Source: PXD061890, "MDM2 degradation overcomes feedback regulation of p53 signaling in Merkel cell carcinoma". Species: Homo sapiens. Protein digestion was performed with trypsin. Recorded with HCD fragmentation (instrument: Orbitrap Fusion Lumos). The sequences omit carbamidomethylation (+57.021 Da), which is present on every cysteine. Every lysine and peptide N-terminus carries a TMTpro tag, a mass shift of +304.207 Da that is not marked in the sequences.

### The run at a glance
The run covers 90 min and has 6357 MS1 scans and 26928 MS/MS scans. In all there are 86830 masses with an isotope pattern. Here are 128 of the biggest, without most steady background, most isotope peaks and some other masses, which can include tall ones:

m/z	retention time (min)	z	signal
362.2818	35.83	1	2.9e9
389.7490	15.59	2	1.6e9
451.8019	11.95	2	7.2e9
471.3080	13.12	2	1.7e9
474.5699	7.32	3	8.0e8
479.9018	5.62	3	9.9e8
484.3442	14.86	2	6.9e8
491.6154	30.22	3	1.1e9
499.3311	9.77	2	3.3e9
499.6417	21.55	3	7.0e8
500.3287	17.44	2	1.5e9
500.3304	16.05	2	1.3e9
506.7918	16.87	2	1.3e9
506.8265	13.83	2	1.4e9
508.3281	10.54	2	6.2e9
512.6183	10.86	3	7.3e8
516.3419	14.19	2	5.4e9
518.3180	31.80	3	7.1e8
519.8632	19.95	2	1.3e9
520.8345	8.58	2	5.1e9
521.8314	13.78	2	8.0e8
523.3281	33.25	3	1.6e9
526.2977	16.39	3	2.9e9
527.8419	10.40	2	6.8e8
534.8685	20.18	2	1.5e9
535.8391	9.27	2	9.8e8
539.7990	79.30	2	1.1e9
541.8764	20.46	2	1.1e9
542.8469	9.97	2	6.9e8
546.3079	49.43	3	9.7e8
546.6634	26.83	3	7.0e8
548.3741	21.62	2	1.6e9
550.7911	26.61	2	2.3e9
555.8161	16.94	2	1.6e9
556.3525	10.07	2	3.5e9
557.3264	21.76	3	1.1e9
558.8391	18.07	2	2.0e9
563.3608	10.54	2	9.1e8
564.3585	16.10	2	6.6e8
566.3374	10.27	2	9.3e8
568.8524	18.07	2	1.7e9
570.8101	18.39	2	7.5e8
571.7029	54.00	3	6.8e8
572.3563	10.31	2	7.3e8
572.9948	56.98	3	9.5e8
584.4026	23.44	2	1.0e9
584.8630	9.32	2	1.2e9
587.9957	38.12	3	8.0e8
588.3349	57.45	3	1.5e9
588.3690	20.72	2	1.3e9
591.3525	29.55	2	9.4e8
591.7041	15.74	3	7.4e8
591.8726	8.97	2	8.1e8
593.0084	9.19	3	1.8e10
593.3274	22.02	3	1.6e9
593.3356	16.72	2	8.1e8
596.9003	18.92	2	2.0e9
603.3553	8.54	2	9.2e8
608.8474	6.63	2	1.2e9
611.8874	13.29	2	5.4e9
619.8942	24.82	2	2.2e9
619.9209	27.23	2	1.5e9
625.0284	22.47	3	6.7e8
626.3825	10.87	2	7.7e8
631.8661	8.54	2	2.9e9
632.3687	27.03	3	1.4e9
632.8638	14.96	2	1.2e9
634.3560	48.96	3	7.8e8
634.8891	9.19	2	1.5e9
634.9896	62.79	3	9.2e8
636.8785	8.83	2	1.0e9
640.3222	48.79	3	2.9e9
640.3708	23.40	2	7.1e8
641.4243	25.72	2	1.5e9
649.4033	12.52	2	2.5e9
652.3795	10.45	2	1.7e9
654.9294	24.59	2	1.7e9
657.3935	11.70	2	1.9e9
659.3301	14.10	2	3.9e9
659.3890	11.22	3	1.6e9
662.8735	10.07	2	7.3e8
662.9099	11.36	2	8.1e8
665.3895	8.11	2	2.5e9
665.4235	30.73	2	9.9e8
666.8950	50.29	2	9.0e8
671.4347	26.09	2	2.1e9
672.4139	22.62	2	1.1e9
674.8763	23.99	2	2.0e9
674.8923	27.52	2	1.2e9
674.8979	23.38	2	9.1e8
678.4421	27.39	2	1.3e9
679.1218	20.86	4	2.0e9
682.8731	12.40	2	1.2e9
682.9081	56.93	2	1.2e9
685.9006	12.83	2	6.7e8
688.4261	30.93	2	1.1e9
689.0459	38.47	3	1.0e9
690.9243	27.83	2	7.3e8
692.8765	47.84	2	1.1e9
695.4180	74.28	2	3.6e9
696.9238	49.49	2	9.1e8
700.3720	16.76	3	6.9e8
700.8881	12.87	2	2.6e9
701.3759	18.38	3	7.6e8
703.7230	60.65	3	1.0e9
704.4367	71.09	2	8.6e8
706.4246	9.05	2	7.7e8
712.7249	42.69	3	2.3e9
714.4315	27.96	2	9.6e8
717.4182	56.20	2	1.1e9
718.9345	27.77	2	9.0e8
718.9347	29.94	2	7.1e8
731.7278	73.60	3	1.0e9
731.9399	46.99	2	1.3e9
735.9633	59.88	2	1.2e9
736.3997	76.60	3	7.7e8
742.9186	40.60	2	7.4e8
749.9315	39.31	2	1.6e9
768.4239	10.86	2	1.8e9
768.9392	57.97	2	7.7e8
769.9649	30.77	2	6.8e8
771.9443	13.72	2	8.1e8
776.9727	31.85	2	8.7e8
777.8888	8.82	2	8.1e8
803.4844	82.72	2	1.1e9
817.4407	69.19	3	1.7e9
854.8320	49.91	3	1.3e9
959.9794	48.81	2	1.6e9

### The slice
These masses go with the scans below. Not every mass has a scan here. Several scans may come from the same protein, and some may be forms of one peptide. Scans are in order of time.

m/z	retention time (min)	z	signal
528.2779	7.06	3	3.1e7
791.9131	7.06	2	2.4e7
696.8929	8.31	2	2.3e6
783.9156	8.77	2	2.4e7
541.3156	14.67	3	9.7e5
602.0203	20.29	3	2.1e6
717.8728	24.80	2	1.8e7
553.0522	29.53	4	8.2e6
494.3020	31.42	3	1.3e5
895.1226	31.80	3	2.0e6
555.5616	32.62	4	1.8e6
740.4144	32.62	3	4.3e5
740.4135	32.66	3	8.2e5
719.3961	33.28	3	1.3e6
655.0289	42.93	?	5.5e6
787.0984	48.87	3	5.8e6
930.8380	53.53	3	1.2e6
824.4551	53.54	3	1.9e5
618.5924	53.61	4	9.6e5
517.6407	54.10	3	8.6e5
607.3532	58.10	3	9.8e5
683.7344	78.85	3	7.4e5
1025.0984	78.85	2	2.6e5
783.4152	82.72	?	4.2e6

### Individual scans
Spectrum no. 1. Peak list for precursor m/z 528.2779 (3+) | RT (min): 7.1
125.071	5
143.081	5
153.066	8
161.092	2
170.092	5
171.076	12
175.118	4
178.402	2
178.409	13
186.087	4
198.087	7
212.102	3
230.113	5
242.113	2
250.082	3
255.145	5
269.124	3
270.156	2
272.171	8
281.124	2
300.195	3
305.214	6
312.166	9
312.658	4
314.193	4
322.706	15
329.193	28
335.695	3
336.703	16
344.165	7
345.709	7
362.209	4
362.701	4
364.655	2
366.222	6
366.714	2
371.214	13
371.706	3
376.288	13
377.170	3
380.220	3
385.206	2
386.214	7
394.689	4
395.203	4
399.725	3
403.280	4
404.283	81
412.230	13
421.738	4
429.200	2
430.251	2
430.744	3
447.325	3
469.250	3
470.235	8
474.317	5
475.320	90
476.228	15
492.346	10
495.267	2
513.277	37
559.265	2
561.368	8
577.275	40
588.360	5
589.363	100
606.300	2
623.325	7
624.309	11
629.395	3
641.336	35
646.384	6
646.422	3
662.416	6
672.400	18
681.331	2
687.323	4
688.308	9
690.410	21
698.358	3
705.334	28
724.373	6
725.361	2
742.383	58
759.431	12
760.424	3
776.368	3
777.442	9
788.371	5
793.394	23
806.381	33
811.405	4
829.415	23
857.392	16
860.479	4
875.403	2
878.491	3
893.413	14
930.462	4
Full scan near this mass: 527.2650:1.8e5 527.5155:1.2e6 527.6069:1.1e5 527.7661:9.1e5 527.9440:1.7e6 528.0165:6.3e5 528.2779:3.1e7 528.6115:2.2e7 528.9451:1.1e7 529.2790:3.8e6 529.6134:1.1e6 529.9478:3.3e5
Marked peaks: 175.118 [y(1) +R] | 272.171 [y(2) +P] | 329.193 [y(3) +G] | 476.228 [y(4) +M(+15.99)] | 577.275 [y(5) +T] | 705.334 [y(6) +Q] | 806.381 [y(7) +T] | 893.413 [y(8) +S] | 404.283 [b(1) +V] | 475.320 [b(2) +A] | 589.363 [b(3) +N] | 690.410 [b(4) +T] | 777.442 [b(5) +S] | 878.491 [b(6) +T] | 255.145 [y(2)-NH3] | 312.166 [y(3)-NH3] | 412.230 [y(4)-CH4SO] | 513.277 [y(5)-CH4SO] | 559.265 [y(5)-H2O] | 641.336 [y(6)-CH4SO] | 687.323 [y(6)-H2O] | 688.308 [y(6)-NH3] | 344.165 [y(6)-H2O²⁺] | 742.383 [y(7)-CH4SO] | 788.371 [y(7)-H2O] | 394.689 [y(7)-H2O²⁺] | 829.415 [y(8)-CH4SO] | 875.403 [y(8)-H2O] | 930.462 [y(9)-CH4SO] | 672.400 [b(4)-H2O] | 759.431 [b(5)-H2O] | 860.479 [b(6)-H2O] | 376.288 [a(1)] | 447.325 [a(2)] | 561.368 [a(3)] | 662.416 [a(4)] | 186.087 [AN internal] | 212.102 [TQ-H2O internal] | 230.113 [TQ internal] | 305.214 [tag ion]
Candidates:
1. VANTSTQTM(+15.99)GPR [very strong]

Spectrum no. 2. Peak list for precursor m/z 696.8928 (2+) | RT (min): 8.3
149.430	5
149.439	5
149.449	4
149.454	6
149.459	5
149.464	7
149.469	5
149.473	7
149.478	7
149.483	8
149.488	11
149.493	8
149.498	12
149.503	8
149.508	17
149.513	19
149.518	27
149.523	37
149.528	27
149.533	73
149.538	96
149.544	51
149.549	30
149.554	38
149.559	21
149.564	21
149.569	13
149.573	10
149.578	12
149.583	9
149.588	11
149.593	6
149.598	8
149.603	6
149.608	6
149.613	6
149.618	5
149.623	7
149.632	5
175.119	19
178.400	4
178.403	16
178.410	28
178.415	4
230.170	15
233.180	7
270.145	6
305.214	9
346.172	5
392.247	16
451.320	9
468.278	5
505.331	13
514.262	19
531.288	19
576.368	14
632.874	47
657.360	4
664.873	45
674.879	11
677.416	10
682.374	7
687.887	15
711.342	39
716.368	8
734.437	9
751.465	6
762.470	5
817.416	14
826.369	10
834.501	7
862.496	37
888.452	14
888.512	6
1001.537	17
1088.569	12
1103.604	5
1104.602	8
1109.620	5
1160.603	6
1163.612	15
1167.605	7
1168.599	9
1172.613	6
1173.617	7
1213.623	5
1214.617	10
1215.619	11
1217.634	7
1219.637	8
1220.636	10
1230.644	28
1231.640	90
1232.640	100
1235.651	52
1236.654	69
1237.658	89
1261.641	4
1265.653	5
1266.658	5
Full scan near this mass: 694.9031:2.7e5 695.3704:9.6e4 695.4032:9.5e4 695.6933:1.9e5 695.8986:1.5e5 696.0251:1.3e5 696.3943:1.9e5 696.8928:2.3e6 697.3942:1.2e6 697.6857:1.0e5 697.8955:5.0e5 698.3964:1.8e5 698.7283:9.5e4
Marked peaks: 175.119 [y(1) +R] | 531.288 [y(5)] | 716.368 [y(7) +GQ] | 817.416 [y(8) +T] | 888.452 [y(9) +A] | 1001.537 [y(10) +L] | 392.247 [b(1) +S] | 505.331 [b(2) +L] | 576.368 [b(3) +A] | 677.416 [b(4) +T] | 734.437 [b(5) +G] | 862.496 [b(6) +Q] | 346.172 [y(3)-NH3] | 514.262 [y(5)-NH3] | 834.501 [a(6)] | 687.887 [prec-H2O²⁺] | 305.214 [tag ion]
Candidates:
1. SLATGQPATSR [strong]

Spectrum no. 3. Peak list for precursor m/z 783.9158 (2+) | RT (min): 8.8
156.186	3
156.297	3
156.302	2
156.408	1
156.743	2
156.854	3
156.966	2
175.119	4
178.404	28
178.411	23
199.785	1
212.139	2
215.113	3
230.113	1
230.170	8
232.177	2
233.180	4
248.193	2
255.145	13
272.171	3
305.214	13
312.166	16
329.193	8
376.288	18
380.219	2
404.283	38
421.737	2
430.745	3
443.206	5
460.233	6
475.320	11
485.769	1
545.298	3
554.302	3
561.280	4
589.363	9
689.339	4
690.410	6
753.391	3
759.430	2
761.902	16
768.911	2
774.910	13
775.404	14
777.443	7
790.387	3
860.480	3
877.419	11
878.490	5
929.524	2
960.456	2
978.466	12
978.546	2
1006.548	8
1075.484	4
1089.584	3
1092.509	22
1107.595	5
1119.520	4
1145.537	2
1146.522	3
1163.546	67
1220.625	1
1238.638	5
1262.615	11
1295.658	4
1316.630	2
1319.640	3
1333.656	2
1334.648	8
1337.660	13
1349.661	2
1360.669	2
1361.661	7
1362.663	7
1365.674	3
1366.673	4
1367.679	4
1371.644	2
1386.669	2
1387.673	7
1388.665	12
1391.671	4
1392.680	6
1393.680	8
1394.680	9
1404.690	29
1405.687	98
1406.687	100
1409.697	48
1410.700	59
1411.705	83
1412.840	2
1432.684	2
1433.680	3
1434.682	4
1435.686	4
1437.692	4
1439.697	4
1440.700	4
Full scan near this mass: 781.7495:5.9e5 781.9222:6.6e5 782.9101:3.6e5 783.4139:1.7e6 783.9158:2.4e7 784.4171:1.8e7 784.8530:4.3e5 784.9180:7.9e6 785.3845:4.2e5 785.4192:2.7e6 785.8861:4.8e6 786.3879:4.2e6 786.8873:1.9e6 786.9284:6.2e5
Relative to scan 1, the neutral mass is about 15.99 Da lighter. Recurring here: that scan's b(2), b(3), b(4), b(5), b(6), y(1), y(2) and y(3). Shifted by that mass: scan 1's y(4) to 460.233, y(5) to 561.280, y(6) to 689.339, y(7) to 790.387, y(8) to 877.419.
Marked peaks: 175.119 [y(1) +R] | 272.171 [y(2) +P] | 329.193 [y(3) +G] | 460.233 [y(4) +M] | 561.280 [y(5) +T] | 689.339 [y(6) +Q] | 790.387 [y(7) +T] | 877.419 [y(8) +S] | 978.466 [y(9) +T] | 1092.509 [y(10) +N] | 1163.546 [y(11) +A] | 404.283 [b(1) +V] | 475.320 [b(2) +A] | 589.363 [b(3) +N] | 690.410 [b(4) +T] | 777.443 [b(5) +S] | 878.490 [b(6) +T] | 1006.548 [b(7) +Q] | 1107.595 [b(8) +T] | 1238.638 [b(9) +M] | 1295.658 [b(10) +G] | 255.145 [y(2)-NH3] | 312.166 [y(3)-NH3] | 443.206 [y(4)-NH3] | 960.456 [y(9)-H2O] | 1075.484 [y(10)-NH3] | 1145.537 [y(11)-H2O] | 1146.522 [y(11)-NH3] | 759.430 [b(5)-H2O] | 860.480 [b(6)-H2O] | 1089.584 [b(8)-H2O] | 1220.625 [b(9)-H2O] | 376.288 [a(1)] | 978.546 [a(7)] | 774.910 [prec-H2O²⁺] | 775.404 [prec-NH3²⁺] | 305.214 [tag ion]
Candidates:
1. VANTSTQTMGPR [very strong]

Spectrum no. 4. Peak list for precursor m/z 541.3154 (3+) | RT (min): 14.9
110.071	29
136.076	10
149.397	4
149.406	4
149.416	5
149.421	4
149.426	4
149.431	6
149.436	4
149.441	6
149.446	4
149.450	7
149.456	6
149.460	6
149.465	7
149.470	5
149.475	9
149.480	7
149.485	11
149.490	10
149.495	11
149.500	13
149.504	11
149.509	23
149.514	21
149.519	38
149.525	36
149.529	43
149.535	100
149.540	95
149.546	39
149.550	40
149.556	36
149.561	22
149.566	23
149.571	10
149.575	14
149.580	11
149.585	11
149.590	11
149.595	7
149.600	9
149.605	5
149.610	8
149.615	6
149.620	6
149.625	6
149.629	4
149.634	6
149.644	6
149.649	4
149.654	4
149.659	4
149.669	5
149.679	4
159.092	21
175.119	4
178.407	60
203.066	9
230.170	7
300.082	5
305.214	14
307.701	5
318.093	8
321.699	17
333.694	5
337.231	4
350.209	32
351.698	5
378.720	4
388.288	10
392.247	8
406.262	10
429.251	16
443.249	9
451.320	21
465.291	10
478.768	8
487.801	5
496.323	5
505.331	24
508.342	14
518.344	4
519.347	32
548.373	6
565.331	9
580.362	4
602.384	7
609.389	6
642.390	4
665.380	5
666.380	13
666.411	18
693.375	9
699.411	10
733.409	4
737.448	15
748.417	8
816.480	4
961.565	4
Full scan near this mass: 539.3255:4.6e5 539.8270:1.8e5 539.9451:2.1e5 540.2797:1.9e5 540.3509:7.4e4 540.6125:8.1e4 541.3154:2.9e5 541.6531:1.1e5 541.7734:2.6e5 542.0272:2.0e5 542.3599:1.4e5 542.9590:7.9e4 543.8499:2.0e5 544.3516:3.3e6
Marked peaks: 451.320 [y(1) +K] | 508.342 [y(2) +G] | 609.389 [y(3) +T] | 666.411 [y(4) +G] | 737.448 [y(5) +A] | 392.247 [b(1) +S] | 505.331 [b(2) +L] | 642.390 [b(3) +H] | 321.699 [b(3)²⁺] | 699.411 [b(4) +G] | 350.209 [b(4)²⁺] | 443.249 [b(5)²⁺ +W] | 478.768 [b(6)²⁺ +A] | 110.071 [imm H] | 159.092 [imm W] | 305.214 [tag ion]
Candidates:
1. SLHGWAGTGK [very strong]

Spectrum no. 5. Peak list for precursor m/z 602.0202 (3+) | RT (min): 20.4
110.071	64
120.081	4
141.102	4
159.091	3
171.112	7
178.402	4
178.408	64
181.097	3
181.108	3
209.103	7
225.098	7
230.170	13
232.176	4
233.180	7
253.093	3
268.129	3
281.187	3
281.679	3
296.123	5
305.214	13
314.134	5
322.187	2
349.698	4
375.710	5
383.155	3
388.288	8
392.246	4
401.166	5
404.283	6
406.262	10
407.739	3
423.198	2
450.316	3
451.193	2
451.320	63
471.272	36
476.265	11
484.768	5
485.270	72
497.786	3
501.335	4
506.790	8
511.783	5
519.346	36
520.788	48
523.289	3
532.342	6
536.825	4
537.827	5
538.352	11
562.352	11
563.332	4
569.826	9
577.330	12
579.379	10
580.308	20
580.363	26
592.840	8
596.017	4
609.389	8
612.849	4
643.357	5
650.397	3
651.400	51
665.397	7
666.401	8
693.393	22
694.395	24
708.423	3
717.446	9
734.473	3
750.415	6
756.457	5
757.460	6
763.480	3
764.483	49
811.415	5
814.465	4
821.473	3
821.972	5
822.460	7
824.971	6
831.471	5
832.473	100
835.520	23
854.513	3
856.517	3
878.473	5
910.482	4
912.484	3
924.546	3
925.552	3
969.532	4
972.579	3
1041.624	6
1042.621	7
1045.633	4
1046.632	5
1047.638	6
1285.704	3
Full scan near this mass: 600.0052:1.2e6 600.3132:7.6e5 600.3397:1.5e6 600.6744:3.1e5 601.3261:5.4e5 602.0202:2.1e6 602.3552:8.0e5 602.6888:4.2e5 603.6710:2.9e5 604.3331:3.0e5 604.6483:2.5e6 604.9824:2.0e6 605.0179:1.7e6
Marked peaks: 451.320 [y(1) +K] | 580.363 [y(2) +E] | 651.400 [y(3) +A] | 764.483 [y(4) +L] | 835.520 [y(5) +A] | 972.579 [y(6) +H] | 1285.704 [y(9) +PTD] | 643.357 [y(9)²⁺] | 406.262 [b(1) +T] | 519.346 [b(2) +L] | 717.446 [b(4) +PT] | 832.473 [b(5) +D] | 969.532 [b(6) +H] | 485.270 [b(6)²⁺] | 520.788 [b(7)²⁺ +A] | 577.330 [b(8)²⁺ +L] | 612.849 [b(9)²⁺ +A] | 562.352 [y(2)-H2O] | 563.332 [y(2)-NH3] | 281.679 [y(2)-H2O²⁺] | 501.335 [b(2)-H2O] | 814.465 [b(5)-H2O] | 476.265 [b(6)-H2O²⁺] | 511.783 [b(7)-H2O²⁺] | 596.017 [prec-H2O³⁺] | 181.108 [HA-CO internal] | 209.103 [HA internal] | 225.098 [DH-CO internal] | 253.093 [DH internal] | 296.123 [PTD-H2O internal] | 314.134 [PTD internal] | 322.187 [HAL internal] | 451.193 [PTDH internal] | 110.071 [imm H] | 305.214 [tag ion]
Candidates:
1. TLPTDHALAEK [very strong]

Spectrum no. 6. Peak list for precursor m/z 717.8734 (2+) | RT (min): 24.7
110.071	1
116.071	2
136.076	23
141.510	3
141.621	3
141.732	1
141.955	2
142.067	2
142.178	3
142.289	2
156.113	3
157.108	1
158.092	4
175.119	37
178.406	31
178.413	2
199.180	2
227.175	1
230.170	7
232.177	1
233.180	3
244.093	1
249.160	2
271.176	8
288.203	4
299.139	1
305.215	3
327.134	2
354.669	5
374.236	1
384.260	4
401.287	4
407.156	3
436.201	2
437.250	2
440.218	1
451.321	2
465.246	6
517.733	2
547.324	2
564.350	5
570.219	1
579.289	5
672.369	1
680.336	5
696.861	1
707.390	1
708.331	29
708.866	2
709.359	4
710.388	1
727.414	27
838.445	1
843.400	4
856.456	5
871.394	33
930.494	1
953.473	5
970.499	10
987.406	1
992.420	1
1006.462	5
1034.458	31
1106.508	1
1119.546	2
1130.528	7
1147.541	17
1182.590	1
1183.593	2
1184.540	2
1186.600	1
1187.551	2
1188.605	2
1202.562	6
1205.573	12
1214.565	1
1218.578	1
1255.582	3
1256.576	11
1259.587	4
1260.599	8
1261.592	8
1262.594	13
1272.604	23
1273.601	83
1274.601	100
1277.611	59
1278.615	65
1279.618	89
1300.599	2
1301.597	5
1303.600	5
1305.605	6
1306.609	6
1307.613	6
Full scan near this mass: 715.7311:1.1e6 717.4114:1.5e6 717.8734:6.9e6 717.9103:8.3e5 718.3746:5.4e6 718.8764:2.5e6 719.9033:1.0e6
Marked peaks: 175.119 [y(1) +R] | 288.203 [y(2) +L] | 401.287 [y(3) +L] | 564.350 [y(4) +Y] | 727.414 [y(5) +Y] | 856.456 [y(6) +E] | 970.499 [y(7) +N] | 465.246 [b(1) +C] | 579.289 [b(2) +N] | 708.331 [b(3) +E] | 871.394 [b(4) +Y] | 1034.458 [b(5) +Y] | 1147.541 [b(6) +L] | 157.108 [y(1)-H2O] | 158.092 [y(1)-NH3] | 271.176 [y(2)-NH3] | 384.260 [y(3)-NH3] | 547.324 [y(4)-NH3] | 710.388 [y(5)-NH3] | 838.445 [y(6)-H2O] | 953.473 [y(7)-NH3] | 437.250 [a(1)] | 680.336 [a(3)] | 843.400 [a(4)] | 1006.462 [a(5)] | 1119.546 [a(6)] | 708.866 [prec-H2O²⁺] | 709.359 [prec-NH3²⁺] | 407.156 [NEY internal] | 440.218 [YYL internal] | 570.219 [NEYY internal] | 136.076 [imm Y] | 305.215 [tag ion]
Candidates:
1. CNEYYLLR [very strong]

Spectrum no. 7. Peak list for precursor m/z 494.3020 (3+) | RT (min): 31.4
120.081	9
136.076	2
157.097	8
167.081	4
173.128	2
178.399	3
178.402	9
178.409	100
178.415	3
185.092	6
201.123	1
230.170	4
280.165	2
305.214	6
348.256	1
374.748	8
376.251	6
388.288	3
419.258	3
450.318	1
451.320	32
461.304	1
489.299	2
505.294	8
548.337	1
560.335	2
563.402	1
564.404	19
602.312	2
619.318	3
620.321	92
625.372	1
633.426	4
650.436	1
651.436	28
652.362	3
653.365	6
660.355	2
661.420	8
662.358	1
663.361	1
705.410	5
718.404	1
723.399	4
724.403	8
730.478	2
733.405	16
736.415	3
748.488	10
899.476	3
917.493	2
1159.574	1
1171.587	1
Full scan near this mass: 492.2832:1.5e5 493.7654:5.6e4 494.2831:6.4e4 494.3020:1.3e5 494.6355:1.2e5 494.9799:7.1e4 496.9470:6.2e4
Marked peaks: 451.320 [y(1) +K] | 564.404 [y(2) +L] | 651.436 [y(3) +S] | 748.488 [y(4) +P] | 374.748 [y(4)²⁺] | 376.251 [b(1) +A] | 505.294 [b(2) +E] | 620.321 [b(3) +D] | 733.405 [b(4) +I] | 917.493 [b(6) +PS] | 633.426 [y(3)-H2O] | 730.478 [y(4)-H2O] | 602.312 [b(3)-H2O] | 899.476 [b(6)-H2O] | 348.256 [a(1)] | 705.410 [a(4)] | 157.097 [PS-CO internal] | 167.081 [PS-H2O internal] | 173.128 [SL-CO internal] | 185.092 [PS internal] | 201.123 [SL internal] | 305.214 [tag ion]
Candidates:
1. AEDIPSLK [very strong]

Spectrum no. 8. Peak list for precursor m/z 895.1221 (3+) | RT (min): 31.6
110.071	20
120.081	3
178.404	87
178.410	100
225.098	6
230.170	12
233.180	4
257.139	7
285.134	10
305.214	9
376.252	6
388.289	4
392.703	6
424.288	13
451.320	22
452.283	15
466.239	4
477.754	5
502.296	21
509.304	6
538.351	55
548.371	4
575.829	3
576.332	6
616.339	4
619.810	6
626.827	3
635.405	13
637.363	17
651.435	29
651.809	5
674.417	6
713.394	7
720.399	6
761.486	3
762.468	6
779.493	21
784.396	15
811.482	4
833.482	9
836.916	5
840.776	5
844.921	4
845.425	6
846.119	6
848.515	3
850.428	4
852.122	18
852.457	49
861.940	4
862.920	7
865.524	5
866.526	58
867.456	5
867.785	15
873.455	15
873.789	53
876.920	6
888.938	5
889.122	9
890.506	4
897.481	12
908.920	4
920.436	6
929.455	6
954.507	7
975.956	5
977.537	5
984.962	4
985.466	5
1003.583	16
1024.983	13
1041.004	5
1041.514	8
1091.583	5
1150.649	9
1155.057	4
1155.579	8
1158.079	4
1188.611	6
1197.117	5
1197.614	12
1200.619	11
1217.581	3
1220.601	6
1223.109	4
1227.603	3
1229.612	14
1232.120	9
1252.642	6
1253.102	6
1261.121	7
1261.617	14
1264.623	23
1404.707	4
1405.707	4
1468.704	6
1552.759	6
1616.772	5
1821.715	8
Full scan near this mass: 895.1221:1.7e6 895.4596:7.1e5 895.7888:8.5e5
Marked peaks: no assignments
Candidates: none found

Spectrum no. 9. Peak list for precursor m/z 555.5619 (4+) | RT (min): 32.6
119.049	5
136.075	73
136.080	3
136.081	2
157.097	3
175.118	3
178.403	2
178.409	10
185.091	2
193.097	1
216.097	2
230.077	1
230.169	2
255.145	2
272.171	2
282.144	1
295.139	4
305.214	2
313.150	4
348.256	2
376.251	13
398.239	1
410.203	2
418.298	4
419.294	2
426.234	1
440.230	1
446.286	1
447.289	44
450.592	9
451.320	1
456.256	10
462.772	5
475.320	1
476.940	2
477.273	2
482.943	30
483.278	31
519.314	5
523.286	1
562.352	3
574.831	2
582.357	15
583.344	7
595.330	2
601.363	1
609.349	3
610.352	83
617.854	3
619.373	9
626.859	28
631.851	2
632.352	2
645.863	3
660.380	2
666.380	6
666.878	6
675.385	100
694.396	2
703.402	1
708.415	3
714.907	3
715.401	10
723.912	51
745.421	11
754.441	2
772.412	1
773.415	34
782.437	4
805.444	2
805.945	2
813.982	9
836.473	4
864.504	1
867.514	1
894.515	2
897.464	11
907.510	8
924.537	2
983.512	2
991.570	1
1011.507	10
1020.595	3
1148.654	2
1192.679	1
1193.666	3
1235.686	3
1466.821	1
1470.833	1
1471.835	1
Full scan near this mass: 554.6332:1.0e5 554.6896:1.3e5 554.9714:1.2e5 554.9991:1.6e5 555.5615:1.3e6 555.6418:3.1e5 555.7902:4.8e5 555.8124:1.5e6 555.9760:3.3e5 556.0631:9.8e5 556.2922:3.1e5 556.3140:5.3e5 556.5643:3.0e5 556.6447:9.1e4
Marked peaks: 175.118 [y(1) +R] | 272.171 [y(2) +P] | 456.256 [y(4) +PS] | 924.537 [y(8)] | 462.772 [y(8)²⁺] | 519.314 [y(9)²⁺ +I] | 583.344 [y(10)²⁺ +Q] | 626.859 [y(11)²⁺ +S] | 675.385 [y(12)²⁺ +P] | 450.592 [y(12)³⁺] | 723.912 [y(13)²⁺ +P] | 482.943 [y(13)³⁺] | 805.444 [y(14)²⁺ +Y] | 376.251 [b(1) +A] | 447.289 [b(2) +A] | 610.352 [b(3) +Y] | 773.415 [b(4) +Y] | 255.145 [y(2)-NH3] | 595.330 [y(5)-NH3] | 708.415 [y(6)-NH3] | 836.473 [y(7)-NH3] | 907.510 [y(8)-NH3] | 1020.595 [y(9)-NH3] | 1148.654 [y(10)-NH3] | 574.831 [y(10)-NH3²⁺] | 1235.686 [y(11)-NH3] | 617.854 [y(11)-H2O²⁺] | 666.380 [y(12)-H2O²⁺] | 666.878 [y(12)-NH3²⁺] | 714.907 [y(13)-H2O²⁺] | 715.401 [y(13)-NH3²⁺] | 348.256 [a(1)] | 419.294 [a(2)] | 582.357 [a(3)] | 745.421 [a(4)] | 157.097 [PS-CO internal] | 185.091 [PS internal] | 216.097 [SQ internal] | 282.144 [PPS internal] | 295.139 [PSQ-H2O internal] | 313.150 [PSQ internal] | 410.203 [PPSQ internal] | 426.234 [PSQI internal] | 523.286 [PPSQI internal] | 136.075 [imm Y] | 305.214 [tag ion] | 483.278 [y(13)³⁺+i] | 805.945 [y(14)²⁺+i]
Candidates:
1. AAYYPPSQIAQLRPSPR [very strong]

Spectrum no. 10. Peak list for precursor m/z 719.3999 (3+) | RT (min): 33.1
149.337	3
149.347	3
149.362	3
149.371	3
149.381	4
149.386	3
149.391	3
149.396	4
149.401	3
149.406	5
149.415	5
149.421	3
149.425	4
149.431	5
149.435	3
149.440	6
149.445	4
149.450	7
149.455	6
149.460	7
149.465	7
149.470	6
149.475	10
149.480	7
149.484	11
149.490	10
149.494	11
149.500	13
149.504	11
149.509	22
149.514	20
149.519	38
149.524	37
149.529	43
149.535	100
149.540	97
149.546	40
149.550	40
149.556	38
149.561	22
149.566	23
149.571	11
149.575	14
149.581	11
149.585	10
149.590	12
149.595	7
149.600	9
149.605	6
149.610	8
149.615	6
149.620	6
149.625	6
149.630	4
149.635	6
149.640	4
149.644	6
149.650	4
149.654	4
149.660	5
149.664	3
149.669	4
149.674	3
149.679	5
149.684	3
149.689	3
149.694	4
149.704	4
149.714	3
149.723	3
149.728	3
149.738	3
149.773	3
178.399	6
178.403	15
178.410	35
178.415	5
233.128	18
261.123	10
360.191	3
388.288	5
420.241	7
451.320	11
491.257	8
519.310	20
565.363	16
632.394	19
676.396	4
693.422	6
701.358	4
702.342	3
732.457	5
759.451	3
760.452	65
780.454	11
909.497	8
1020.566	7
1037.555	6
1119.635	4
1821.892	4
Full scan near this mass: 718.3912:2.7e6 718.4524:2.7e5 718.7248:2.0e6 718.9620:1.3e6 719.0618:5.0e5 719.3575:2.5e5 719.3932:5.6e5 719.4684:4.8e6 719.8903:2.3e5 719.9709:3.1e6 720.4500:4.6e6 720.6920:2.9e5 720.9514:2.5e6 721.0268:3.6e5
Marked peaks: 451.320 [y(1) +K] | 565.363 [y(2) +N] | 693.422 [y(3) +Q] | 780.454 [y(4) +S] | 909.497 [y(5) +E] | 1037.555 [y(6) +Q] | 420.241 [b(1) +D] | 519.310 [b(2) +V] | 632.394 [b(3) +L] | 760.452 [b(4) +Q] | 1020.566 [b(6) +PY] | 1119.635 [b(7) +V] | 676.396 [y(3)-NH3] | 732.457 [a(4)]
Candidates:
1. DVLQPYVQESQNK [very strong]

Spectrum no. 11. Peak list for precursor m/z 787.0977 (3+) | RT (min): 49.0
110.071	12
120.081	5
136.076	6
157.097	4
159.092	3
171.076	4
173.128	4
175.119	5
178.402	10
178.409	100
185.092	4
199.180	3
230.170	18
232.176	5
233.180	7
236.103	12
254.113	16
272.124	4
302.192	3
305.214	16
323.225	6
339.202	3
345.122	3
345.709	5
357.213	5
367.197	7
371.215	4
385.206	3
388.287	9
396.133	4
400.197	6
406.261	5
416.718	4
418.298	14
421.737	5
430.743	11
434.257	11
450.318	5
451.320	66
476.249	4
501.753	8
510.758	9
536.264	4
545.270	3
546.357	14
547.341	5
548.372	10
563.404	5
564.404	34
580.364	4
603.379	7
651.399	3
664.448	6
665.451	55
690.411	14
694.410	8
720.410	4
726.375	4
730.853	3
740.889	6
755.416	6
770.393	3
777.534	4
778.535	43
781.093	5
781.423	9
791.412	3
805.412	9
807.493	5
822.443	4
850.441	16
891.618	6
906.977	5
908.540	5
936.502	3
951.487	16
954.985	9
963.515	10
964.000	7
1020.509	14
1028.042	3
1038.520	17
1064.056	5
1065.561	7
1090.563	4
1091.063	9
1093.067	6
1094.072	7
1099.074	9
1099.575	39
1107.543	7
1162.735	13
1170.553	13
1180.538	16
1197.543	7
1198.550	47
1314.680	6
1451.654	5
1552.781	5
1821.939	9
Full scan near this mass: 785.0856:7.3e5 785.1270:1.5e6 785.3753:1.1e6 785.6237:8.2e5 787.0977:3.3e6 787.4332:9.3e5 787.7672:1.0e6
Marked peaks: 451.320 [y(1) +K] | 580.364 [y(2) +E] | 651.399 [y(3) +A] | 1314.680 [y(9)] | 726.375 [y(10)²⁺ +H] | 1552.781 [y(11) +T] | 906.977 [y(13)²⁺ +FL] | 963.515 [y(14)²⁺ +L] | 434.257 [b(1) +E] | 547.341 [b(2) +L] | 694.410 [b(3) +F] | 807.493 [b(4) +L] | 908.540 [b(5) +T] | 740.889 [b(10)²⁺] | 805.412 [b(11)²⁺ +E] | 954.985 [b(14)²⁺ +VAE] | 406.261 [a(1)] | 781.093 [prec-H2O³⁺] | 781.423 [prec-NH3³⁺] | 110.071 [imm H] | 120.081 [imm F] | 305.214 [tag ion]
Candidates:
1. ELFLTHGNLEEVAEK + a sodium ion in place of a proton (+21.982 Da) (site open) [strong]

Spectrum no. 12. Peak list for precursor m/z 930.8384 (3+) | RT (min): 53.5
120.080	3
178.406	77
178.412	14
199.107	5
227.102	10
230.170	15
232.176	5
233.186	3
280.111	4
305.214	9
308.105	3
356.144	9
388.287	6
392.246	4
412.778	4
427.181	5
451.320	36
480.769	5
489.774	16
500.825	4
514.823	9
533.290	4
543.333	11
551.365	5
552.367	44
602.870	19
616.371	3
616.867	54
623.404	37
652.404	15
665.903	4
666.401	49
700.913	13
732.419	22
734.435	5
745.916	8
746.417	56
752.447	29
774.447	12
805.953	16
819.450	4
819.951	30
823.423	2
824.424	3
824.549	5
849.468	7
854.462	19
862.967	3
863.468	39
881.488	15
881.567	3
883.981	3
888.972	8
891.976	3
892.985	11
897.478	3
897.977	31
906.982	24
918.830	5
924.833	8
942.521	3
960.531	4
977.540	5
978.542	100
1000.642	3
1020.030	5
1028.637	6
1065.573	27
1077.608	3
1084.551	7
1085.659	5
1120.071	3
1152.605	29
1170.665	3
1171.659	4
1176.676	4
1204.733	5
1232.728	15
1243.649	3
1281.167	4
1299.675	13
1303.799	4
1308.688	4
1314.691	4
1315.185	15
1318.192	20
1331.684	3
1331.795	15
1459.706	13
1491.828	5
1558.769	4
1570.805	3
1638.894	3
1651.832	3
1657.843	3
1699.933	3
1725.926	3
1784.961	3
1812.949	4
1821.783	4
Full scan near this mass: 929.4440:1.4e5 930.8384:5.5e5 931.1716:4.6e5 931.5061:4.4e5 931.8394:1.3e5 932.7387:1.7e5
Marked peaks: 451.320 [y(1) +K] | 552.367 [y(2) +T] | 623.404 [y(3) +A] | 752.447 [y(4) +E] | 881.488 [y(5) +E] | 978.542 [y(6) +P] | 489.774 [y(6)²⁺] | 1065.573 [y(7) +S] | 533.290 [y(7)²⁺] | 1152.605 [y(8) +S] | 1299.675 [y(9) +F] | 1459.706 [y(10) +C] | 1558.769 [y(11) +V] | 392.246 [b(1) +S] | 824.549 [b(2) +K] | 412.778 [b(2)²⁺] | 881.567 [b(3) +G] | 1028.637 [b(4) +F] | 514.823 [b(4)²⁺] | 1085.659 [b(5) +G] | 543.333 [b(5)²⁺] | 1232.728 [b(6) +F] | 616.867 [b(6)²⁺] | 1331.795 [b(7) +V] | 666.401 [b(7)²⁺] | 1491.828 [b(8) +C] | 746.417 [b(8)²⁺] | 1638.894 [b(9) +F] | 819.951 [b(9)²⁺] | 1725.926 [b(10) +S] | 863.468 [b(10)²⁺] | 1812.949 [b(11) +S] | 906.982 [b(11)²⁺] | 1020.030 [b(13)²⁺ +PE] | 1084.551 [b(14)²⁺ +E] | 1120.071 [b(15)²⁺ +A] | 734.435 [y(4)-H2O] | 960.531 [y(6)-H2O] | 480.769 [y(6)-H2O²⁺] | 854.462 [b(10)-H2O²⁺] | 897.977 [b(11)-H2O²⁺] | 1000.642 [a(4)] | 1204.733 [a(6)] | 1303.799 [a(7)] | 1784.961 [a(11)] | 924.833 [prec-H2O³⁺] | 199.107 [PE-CO internal] | 227.102 [PE internal] | 280.111 [CF-CO internal] | 308.105 [CF internal] | 356.144 [PEE internal] | 427.181 [PEEA internal] | 120.080 [imm F] | 305.214 [tag ion]
Candidates:
1. SKGFGFVCFSSPEEATK [very strong]

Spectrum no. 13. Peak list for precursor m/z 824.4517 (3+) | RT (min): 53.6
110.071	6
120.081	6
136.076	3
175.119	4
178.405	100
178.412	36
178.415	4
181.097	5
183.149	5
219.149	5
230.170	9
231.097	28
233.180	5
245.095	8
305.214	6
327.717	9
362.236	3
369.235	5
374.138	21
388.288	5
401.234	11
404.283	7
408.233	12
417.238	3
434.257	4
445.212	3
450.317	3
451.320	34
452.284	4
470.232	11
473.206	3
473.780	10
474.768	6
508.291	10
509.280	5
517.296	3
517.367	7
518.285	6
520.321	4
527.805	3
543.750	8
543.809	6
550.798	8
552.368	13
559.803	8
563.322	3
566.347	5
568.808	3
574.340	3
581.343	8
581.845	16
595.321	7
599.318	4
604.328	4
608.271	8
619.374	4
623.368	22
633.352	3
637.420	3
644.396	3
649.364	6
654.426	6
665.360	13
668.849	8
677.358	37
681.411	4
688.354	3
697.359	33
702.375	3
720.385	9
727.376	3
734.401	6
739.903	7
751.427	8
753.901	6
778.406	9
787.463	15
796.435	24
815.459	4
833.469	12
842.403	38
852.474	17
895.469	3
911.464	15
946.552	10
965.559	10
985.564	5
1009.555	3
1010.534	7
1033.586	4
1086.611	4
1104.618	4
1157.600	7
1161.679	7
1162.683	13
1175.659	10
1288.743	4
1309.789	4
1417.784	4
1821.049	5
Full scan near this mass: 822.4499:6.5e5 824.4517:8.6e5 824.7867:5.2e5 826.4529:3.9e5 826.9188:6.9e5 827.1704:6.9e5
Marked peaks: 451.320 [y(1) +K] | 566.347 [y(2) +D] | 623.368 [y(3) +G] | 751.427 [y(4) +Q] | 852.474 [y(5) +T] | 965.559 [y(6) +L] | 404.283 [b(1) +V] | 517.367 [b(2) +I] | 654.426 [b(3) +H] | 327.717 [b(3)²⁺] | 401.234 [b(4)²⁺ +M(+15.99)] | 474.768 [b(5)²⁺ +F] | 518.285 [b(6)²⁺ +S] | 568.808 [b(7)²⁺ +T] | 604.328 [b(8)²⁺ +A] | 668.849 [b(9)²⁺ +E] | 697.359 [b(10)²⁺ +G] | 753.901 [b(11)²⁺ +L] | 734.401 [y(4)-NH3] | 509.280 [b(6)-H2O²⁺] | 559.803 [b(7)-H2O²⁺] | 595.321 [b(8)-H2O²⁺] | 688.354 [b(10)-H2O²⁺] | 110.071 [imm H] | 120.081 [imm F] | 305.214 [tag ion]
Candidates:
1. VIHM(+15.99)FSTAEGLLTQGDK [very strong]

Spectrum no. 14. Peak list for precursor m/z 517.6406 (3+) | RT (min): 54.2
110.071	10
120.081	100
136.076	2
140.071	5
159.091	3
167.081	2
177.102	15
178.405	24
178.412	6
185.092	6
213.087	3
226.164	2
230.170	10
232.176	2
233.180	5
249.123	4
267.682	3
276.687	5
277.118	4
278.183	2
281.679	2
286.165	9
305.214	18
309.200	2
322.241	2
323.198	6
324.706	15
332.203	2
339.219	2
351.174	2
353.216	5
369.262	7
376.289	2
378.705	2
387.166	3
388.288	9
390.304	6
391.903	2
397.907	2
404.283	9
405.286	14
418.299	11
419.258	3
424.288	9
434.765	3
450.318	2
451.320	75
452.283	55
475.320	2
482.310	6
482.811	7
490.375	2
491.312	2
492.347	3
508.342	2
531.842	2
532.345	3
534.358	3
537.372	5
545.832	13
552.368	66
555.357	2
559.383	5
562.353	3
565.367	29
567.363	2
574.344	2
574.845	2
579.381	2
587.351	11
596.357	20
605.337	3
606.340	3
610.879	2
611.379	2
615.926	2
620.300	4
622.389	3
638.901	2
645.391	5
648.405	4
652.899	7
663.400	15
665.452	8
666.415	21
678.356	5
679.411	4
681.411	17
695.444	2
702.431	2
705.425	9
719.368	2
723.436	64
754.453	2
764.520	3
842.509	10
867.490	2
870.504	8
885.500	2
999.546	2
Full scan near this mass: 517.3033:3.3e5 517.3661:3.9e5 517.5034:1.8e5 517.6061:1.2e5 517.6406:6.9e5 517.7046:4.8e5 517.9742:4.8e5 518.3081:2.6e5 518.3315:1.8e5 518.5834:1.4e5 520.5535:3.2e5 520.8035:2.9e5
Marked peaks: 451.320 [y(1) +K] | 226.164 [y(1)²⁺] | 552.368 [y(2) +T] | 276.687 [y(2)²⁺] | 681.411 [y(3) +E] | 885.500 [y(5) +GF] | 452.283 [b(1) +F] | 565.367 [b(2) +L] | 666.415 [b(3) +T] | 723.436 [b(4) +G] | 870.504 [b(5) +F] | 999.546 [b(6) +E] | 534.358 [y(2)-H2O] | 267.682 [y(2)-H2O²⁺] | 663.400 [y(3)-H2O] | 332.203 [y(3)-H2O²⁺] | 867.490 [y(5)-H2O] | 648.405 [b(3)-H2O] | 705.425 [b(4)-H2O] | 424.288 [a(1)] | 537.372 [a(2)] | 695.444 [a(4)] | 842.509 [a(5)] | 249.123 [FE-CO internal] | 277.118 [FE internal] | 120.081 [imm F] | 305.214 [tag ion]
Candidates:
1. FLTGFETK [very strong]

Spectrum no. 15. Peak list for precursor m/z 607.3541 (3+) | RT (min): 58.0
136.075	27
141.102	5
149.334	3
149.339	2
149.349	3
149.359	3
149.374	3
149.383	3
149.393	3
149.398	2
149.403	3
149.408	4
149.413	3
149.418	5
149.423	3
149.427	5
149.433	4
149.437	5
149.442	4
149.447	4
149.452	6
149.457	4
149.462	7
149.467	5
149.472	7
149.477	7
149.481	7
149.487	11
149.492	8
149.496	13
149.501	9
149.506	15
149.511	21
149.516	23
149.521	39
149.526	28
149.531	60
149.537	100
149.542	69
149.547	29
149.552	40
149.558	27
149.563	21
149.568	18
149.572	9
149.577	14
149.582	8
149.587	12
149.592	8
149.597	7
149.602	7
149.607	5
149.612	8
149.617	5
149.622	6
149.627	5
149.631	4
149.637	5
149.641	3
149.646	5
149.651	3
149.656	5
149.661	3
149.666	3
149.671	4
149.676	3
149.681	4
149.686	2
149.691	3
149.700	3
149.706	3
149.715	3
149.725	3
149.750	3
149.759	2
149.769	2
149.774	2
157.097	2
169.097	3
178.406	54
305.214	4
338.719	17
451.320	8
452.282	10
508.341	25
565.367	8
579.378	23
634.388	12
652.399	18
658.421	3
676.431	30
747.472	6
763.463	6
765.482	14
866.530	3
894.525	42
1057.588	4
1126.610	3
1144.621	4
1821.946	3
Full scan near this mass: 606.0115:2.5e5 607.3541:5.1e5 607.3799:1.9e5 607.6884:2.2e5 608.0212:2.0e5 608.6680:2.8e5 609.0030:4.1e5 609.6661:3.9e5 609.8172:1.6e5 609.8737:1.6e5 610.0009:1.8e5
Marked peaks: 451.320 [y(1) +K] | 508.341 [y(2) +G] | 579.378 [y(3) +A] | 676.431 [y(4) +P] | 338.719 [y(4)²⁺] | 763.463 [y(5) +S] | 452.282 [b(1) +F] | 565.367 [b(2) +L] | 652.399 [b(3) +S] | 765.482 [b(4) +L] | 894.525 [b(5) +E] | 1057.588 [b(6) +Y] | 1144.621 [b(7) +S] | 658.421 [y(4)-H2O] | 634.388 [b(3)-H2O] | 747.472 [b(4)-H2O] | 1126.610 [b(7)-H2O] | 866.530 [a(5)] | 136.075 [imm Y] | 305.214 [tag ion]
Candidates:
1. FLSLEYSPAGK [very strong]

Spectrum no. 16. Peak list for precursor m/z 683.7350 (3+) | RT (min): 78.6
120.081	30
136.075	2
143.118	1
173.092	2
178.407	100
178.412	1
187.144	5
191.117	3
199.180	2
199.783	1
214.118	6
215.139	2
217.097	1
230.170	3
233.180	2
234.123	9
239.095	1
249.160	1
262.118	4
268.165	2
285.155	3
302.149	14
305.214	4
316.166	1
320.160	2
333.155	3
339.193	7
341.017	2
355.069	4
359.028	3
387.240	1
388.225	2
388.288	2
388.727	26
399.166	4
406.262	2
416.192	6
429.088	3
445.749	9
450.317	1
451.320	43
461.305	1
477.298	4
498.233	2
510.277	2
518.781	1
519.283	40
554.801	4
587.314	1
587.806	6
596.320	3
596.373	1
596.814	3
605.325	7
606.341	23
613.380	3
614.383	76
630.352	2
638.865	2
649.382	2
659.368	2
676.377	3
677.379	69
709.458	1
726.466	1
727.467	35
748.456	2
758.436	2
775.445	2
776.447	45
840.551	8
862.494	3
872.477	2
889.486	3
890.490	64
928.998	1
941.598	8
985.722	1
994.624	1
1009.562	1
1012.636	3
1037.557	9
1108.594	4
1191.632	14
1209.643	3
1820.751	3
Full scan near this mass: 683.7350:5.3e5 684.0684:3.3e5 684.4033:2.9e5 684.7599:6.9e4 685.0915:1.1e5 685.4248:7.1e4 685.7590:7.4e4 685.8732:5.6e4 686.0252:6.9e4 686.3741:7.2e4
Marked peaks: 451.320 [y(1) +K] | 614.383 [y(2) +Y] | 727.467 [y(3) +L] | 840.551 [y(4) +L] | 941.598 [y(5) +T] | 1012.636 [y(6) +A] | 406.262 [b(1) +T] | 477.298 [b(2) +A] | 606.341 [b(3) +E] | 677.379 [b(4) +A] | 776.447 [b(5) +V] | 890.490 [b(6) +N] | 1037.557 [b(7) +F] | 1108.594 [b(8) +A] | 1209.643 [b(9) +T] | 596.373 [y(2)-H2O] | 709.458 [y(3)-H2O] | 994.624 [y(6)-H2O] | 659.368 [b(4)-H2O] | 758.436 [b(5)-H2O] | 872.477 [b(6)-H2O] | 1191.632 [b(9)-H2O] | 649.382 [a(4)] | 748.456 [a(5)] | 862.494 [a(6)] | 1009.562 [a(7)] | 173.092 [AT internal] | 187.144 [TL-CO internal] | 214.118 [VN internal] | 215.139 [TL internal] | 234.123 [NF-CO internal] | 262.118 [NF internal] | 285.155 [AVN internal] | 302.149 [FAT-H2O internal] | 320.160 [FAT internal] | 333.155 [NFA internal] | 120.081 [imm F] | 136.075 [imm Y] | 305.214 [tag ion]
Candidates:
1. TAEAVNFATLLYK [very strong]

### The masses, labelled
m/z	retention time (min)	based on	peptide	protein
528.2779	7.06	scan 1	VANTSTQTM(+15.99)GPR	PABPC1
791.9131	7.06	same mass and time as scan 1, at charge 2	VANTSTQTM(+15.99)GPR	PABPC1
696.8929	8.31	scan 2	SLATGQPATSR	PRR12
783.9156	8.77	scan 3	VANTSTQTMGPR	PABPC1
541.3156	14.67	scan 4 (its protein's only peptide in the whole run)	SLHGWAGTGK	TOR1B (rests on one peptide)
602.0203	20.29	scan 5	TLPTDHALAEK	STEAP3
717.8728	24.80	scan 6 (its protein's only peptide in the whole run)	CNEYYLLR	F13B (rests on one peptide)
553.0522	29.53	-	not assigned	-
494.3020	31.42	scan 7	AEDIPSLK	PRR12
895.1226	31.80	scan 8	not assigned	-
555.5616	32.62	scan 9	AAYYPPSQIAQLRPSPR	PABPC1
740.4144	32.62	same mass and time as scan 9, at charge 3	AAYYPPSQIAQLRPSPR	PABPC1
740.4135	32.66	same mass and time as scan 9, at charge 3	AAYYPPSQIAQLRPSPR	PABPC1
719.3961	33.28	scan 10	DVLQPYVQESQNK	STEAP3
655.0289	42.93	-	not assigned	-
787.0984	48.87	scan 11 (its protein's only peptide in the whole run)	ELFLTHGNLEEVAEK with a sodium ion in place of a proton (+21.982 Da); the site is not settled	HAUS3 (rests on one peptide)
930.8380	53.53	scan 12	SKGFGFVCFSSPEEATK	PABPC1 (or a close relative)
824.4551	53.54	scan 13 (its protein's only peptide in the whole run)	VIHM(+15.99)FSTAEGLLTQGDK	HSD17B7 (rests on one peptide)
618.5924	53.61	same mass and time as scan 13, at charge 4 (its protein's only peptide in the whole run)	VIHM(+15.99)FSTAEGLLTQGDK	HSD17B7 (rests on one peptide)
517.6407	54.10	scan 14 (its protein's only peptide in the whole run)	FLTGFETK	COQ8B (rests on one peptide)
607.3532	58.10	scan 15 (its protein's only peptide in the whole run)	FLSLEYSPAGK	ARHGAP39 (rests on one peptide)
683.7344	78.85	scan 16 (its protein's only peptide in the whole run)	TAEAVNFATLLYK	ANK1 (rests on one peptide)
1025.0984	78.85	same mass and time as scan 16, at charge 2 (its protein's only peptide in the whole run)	TAEAVNFATLLYK	ANK1 (rests on one peptide)
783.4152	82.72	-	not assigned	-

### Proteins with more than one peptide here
- Scans 1, 3, 9 and 12: 3 peptides of Polyadenylate-binding protein 1 (PABPC1, P11940). These scans cover residues 332-348, 420-436 and 482-493 of its 636 residues. 1 of the peptides could also come from a close relative.
- Scans 2 and 7: 2 peptides of Proline-rich protein 12 (PRR12, Q9ULL5). These scans cover residues 1584-1591 and 1770-1780 of its 2036 residues.
- Scans 5 and 10: 2 peptides of Metalloreductase STEAP3 (STEAP3, Q658P3). These scans cover residues 234-246 and 474-484 of its 488 residues.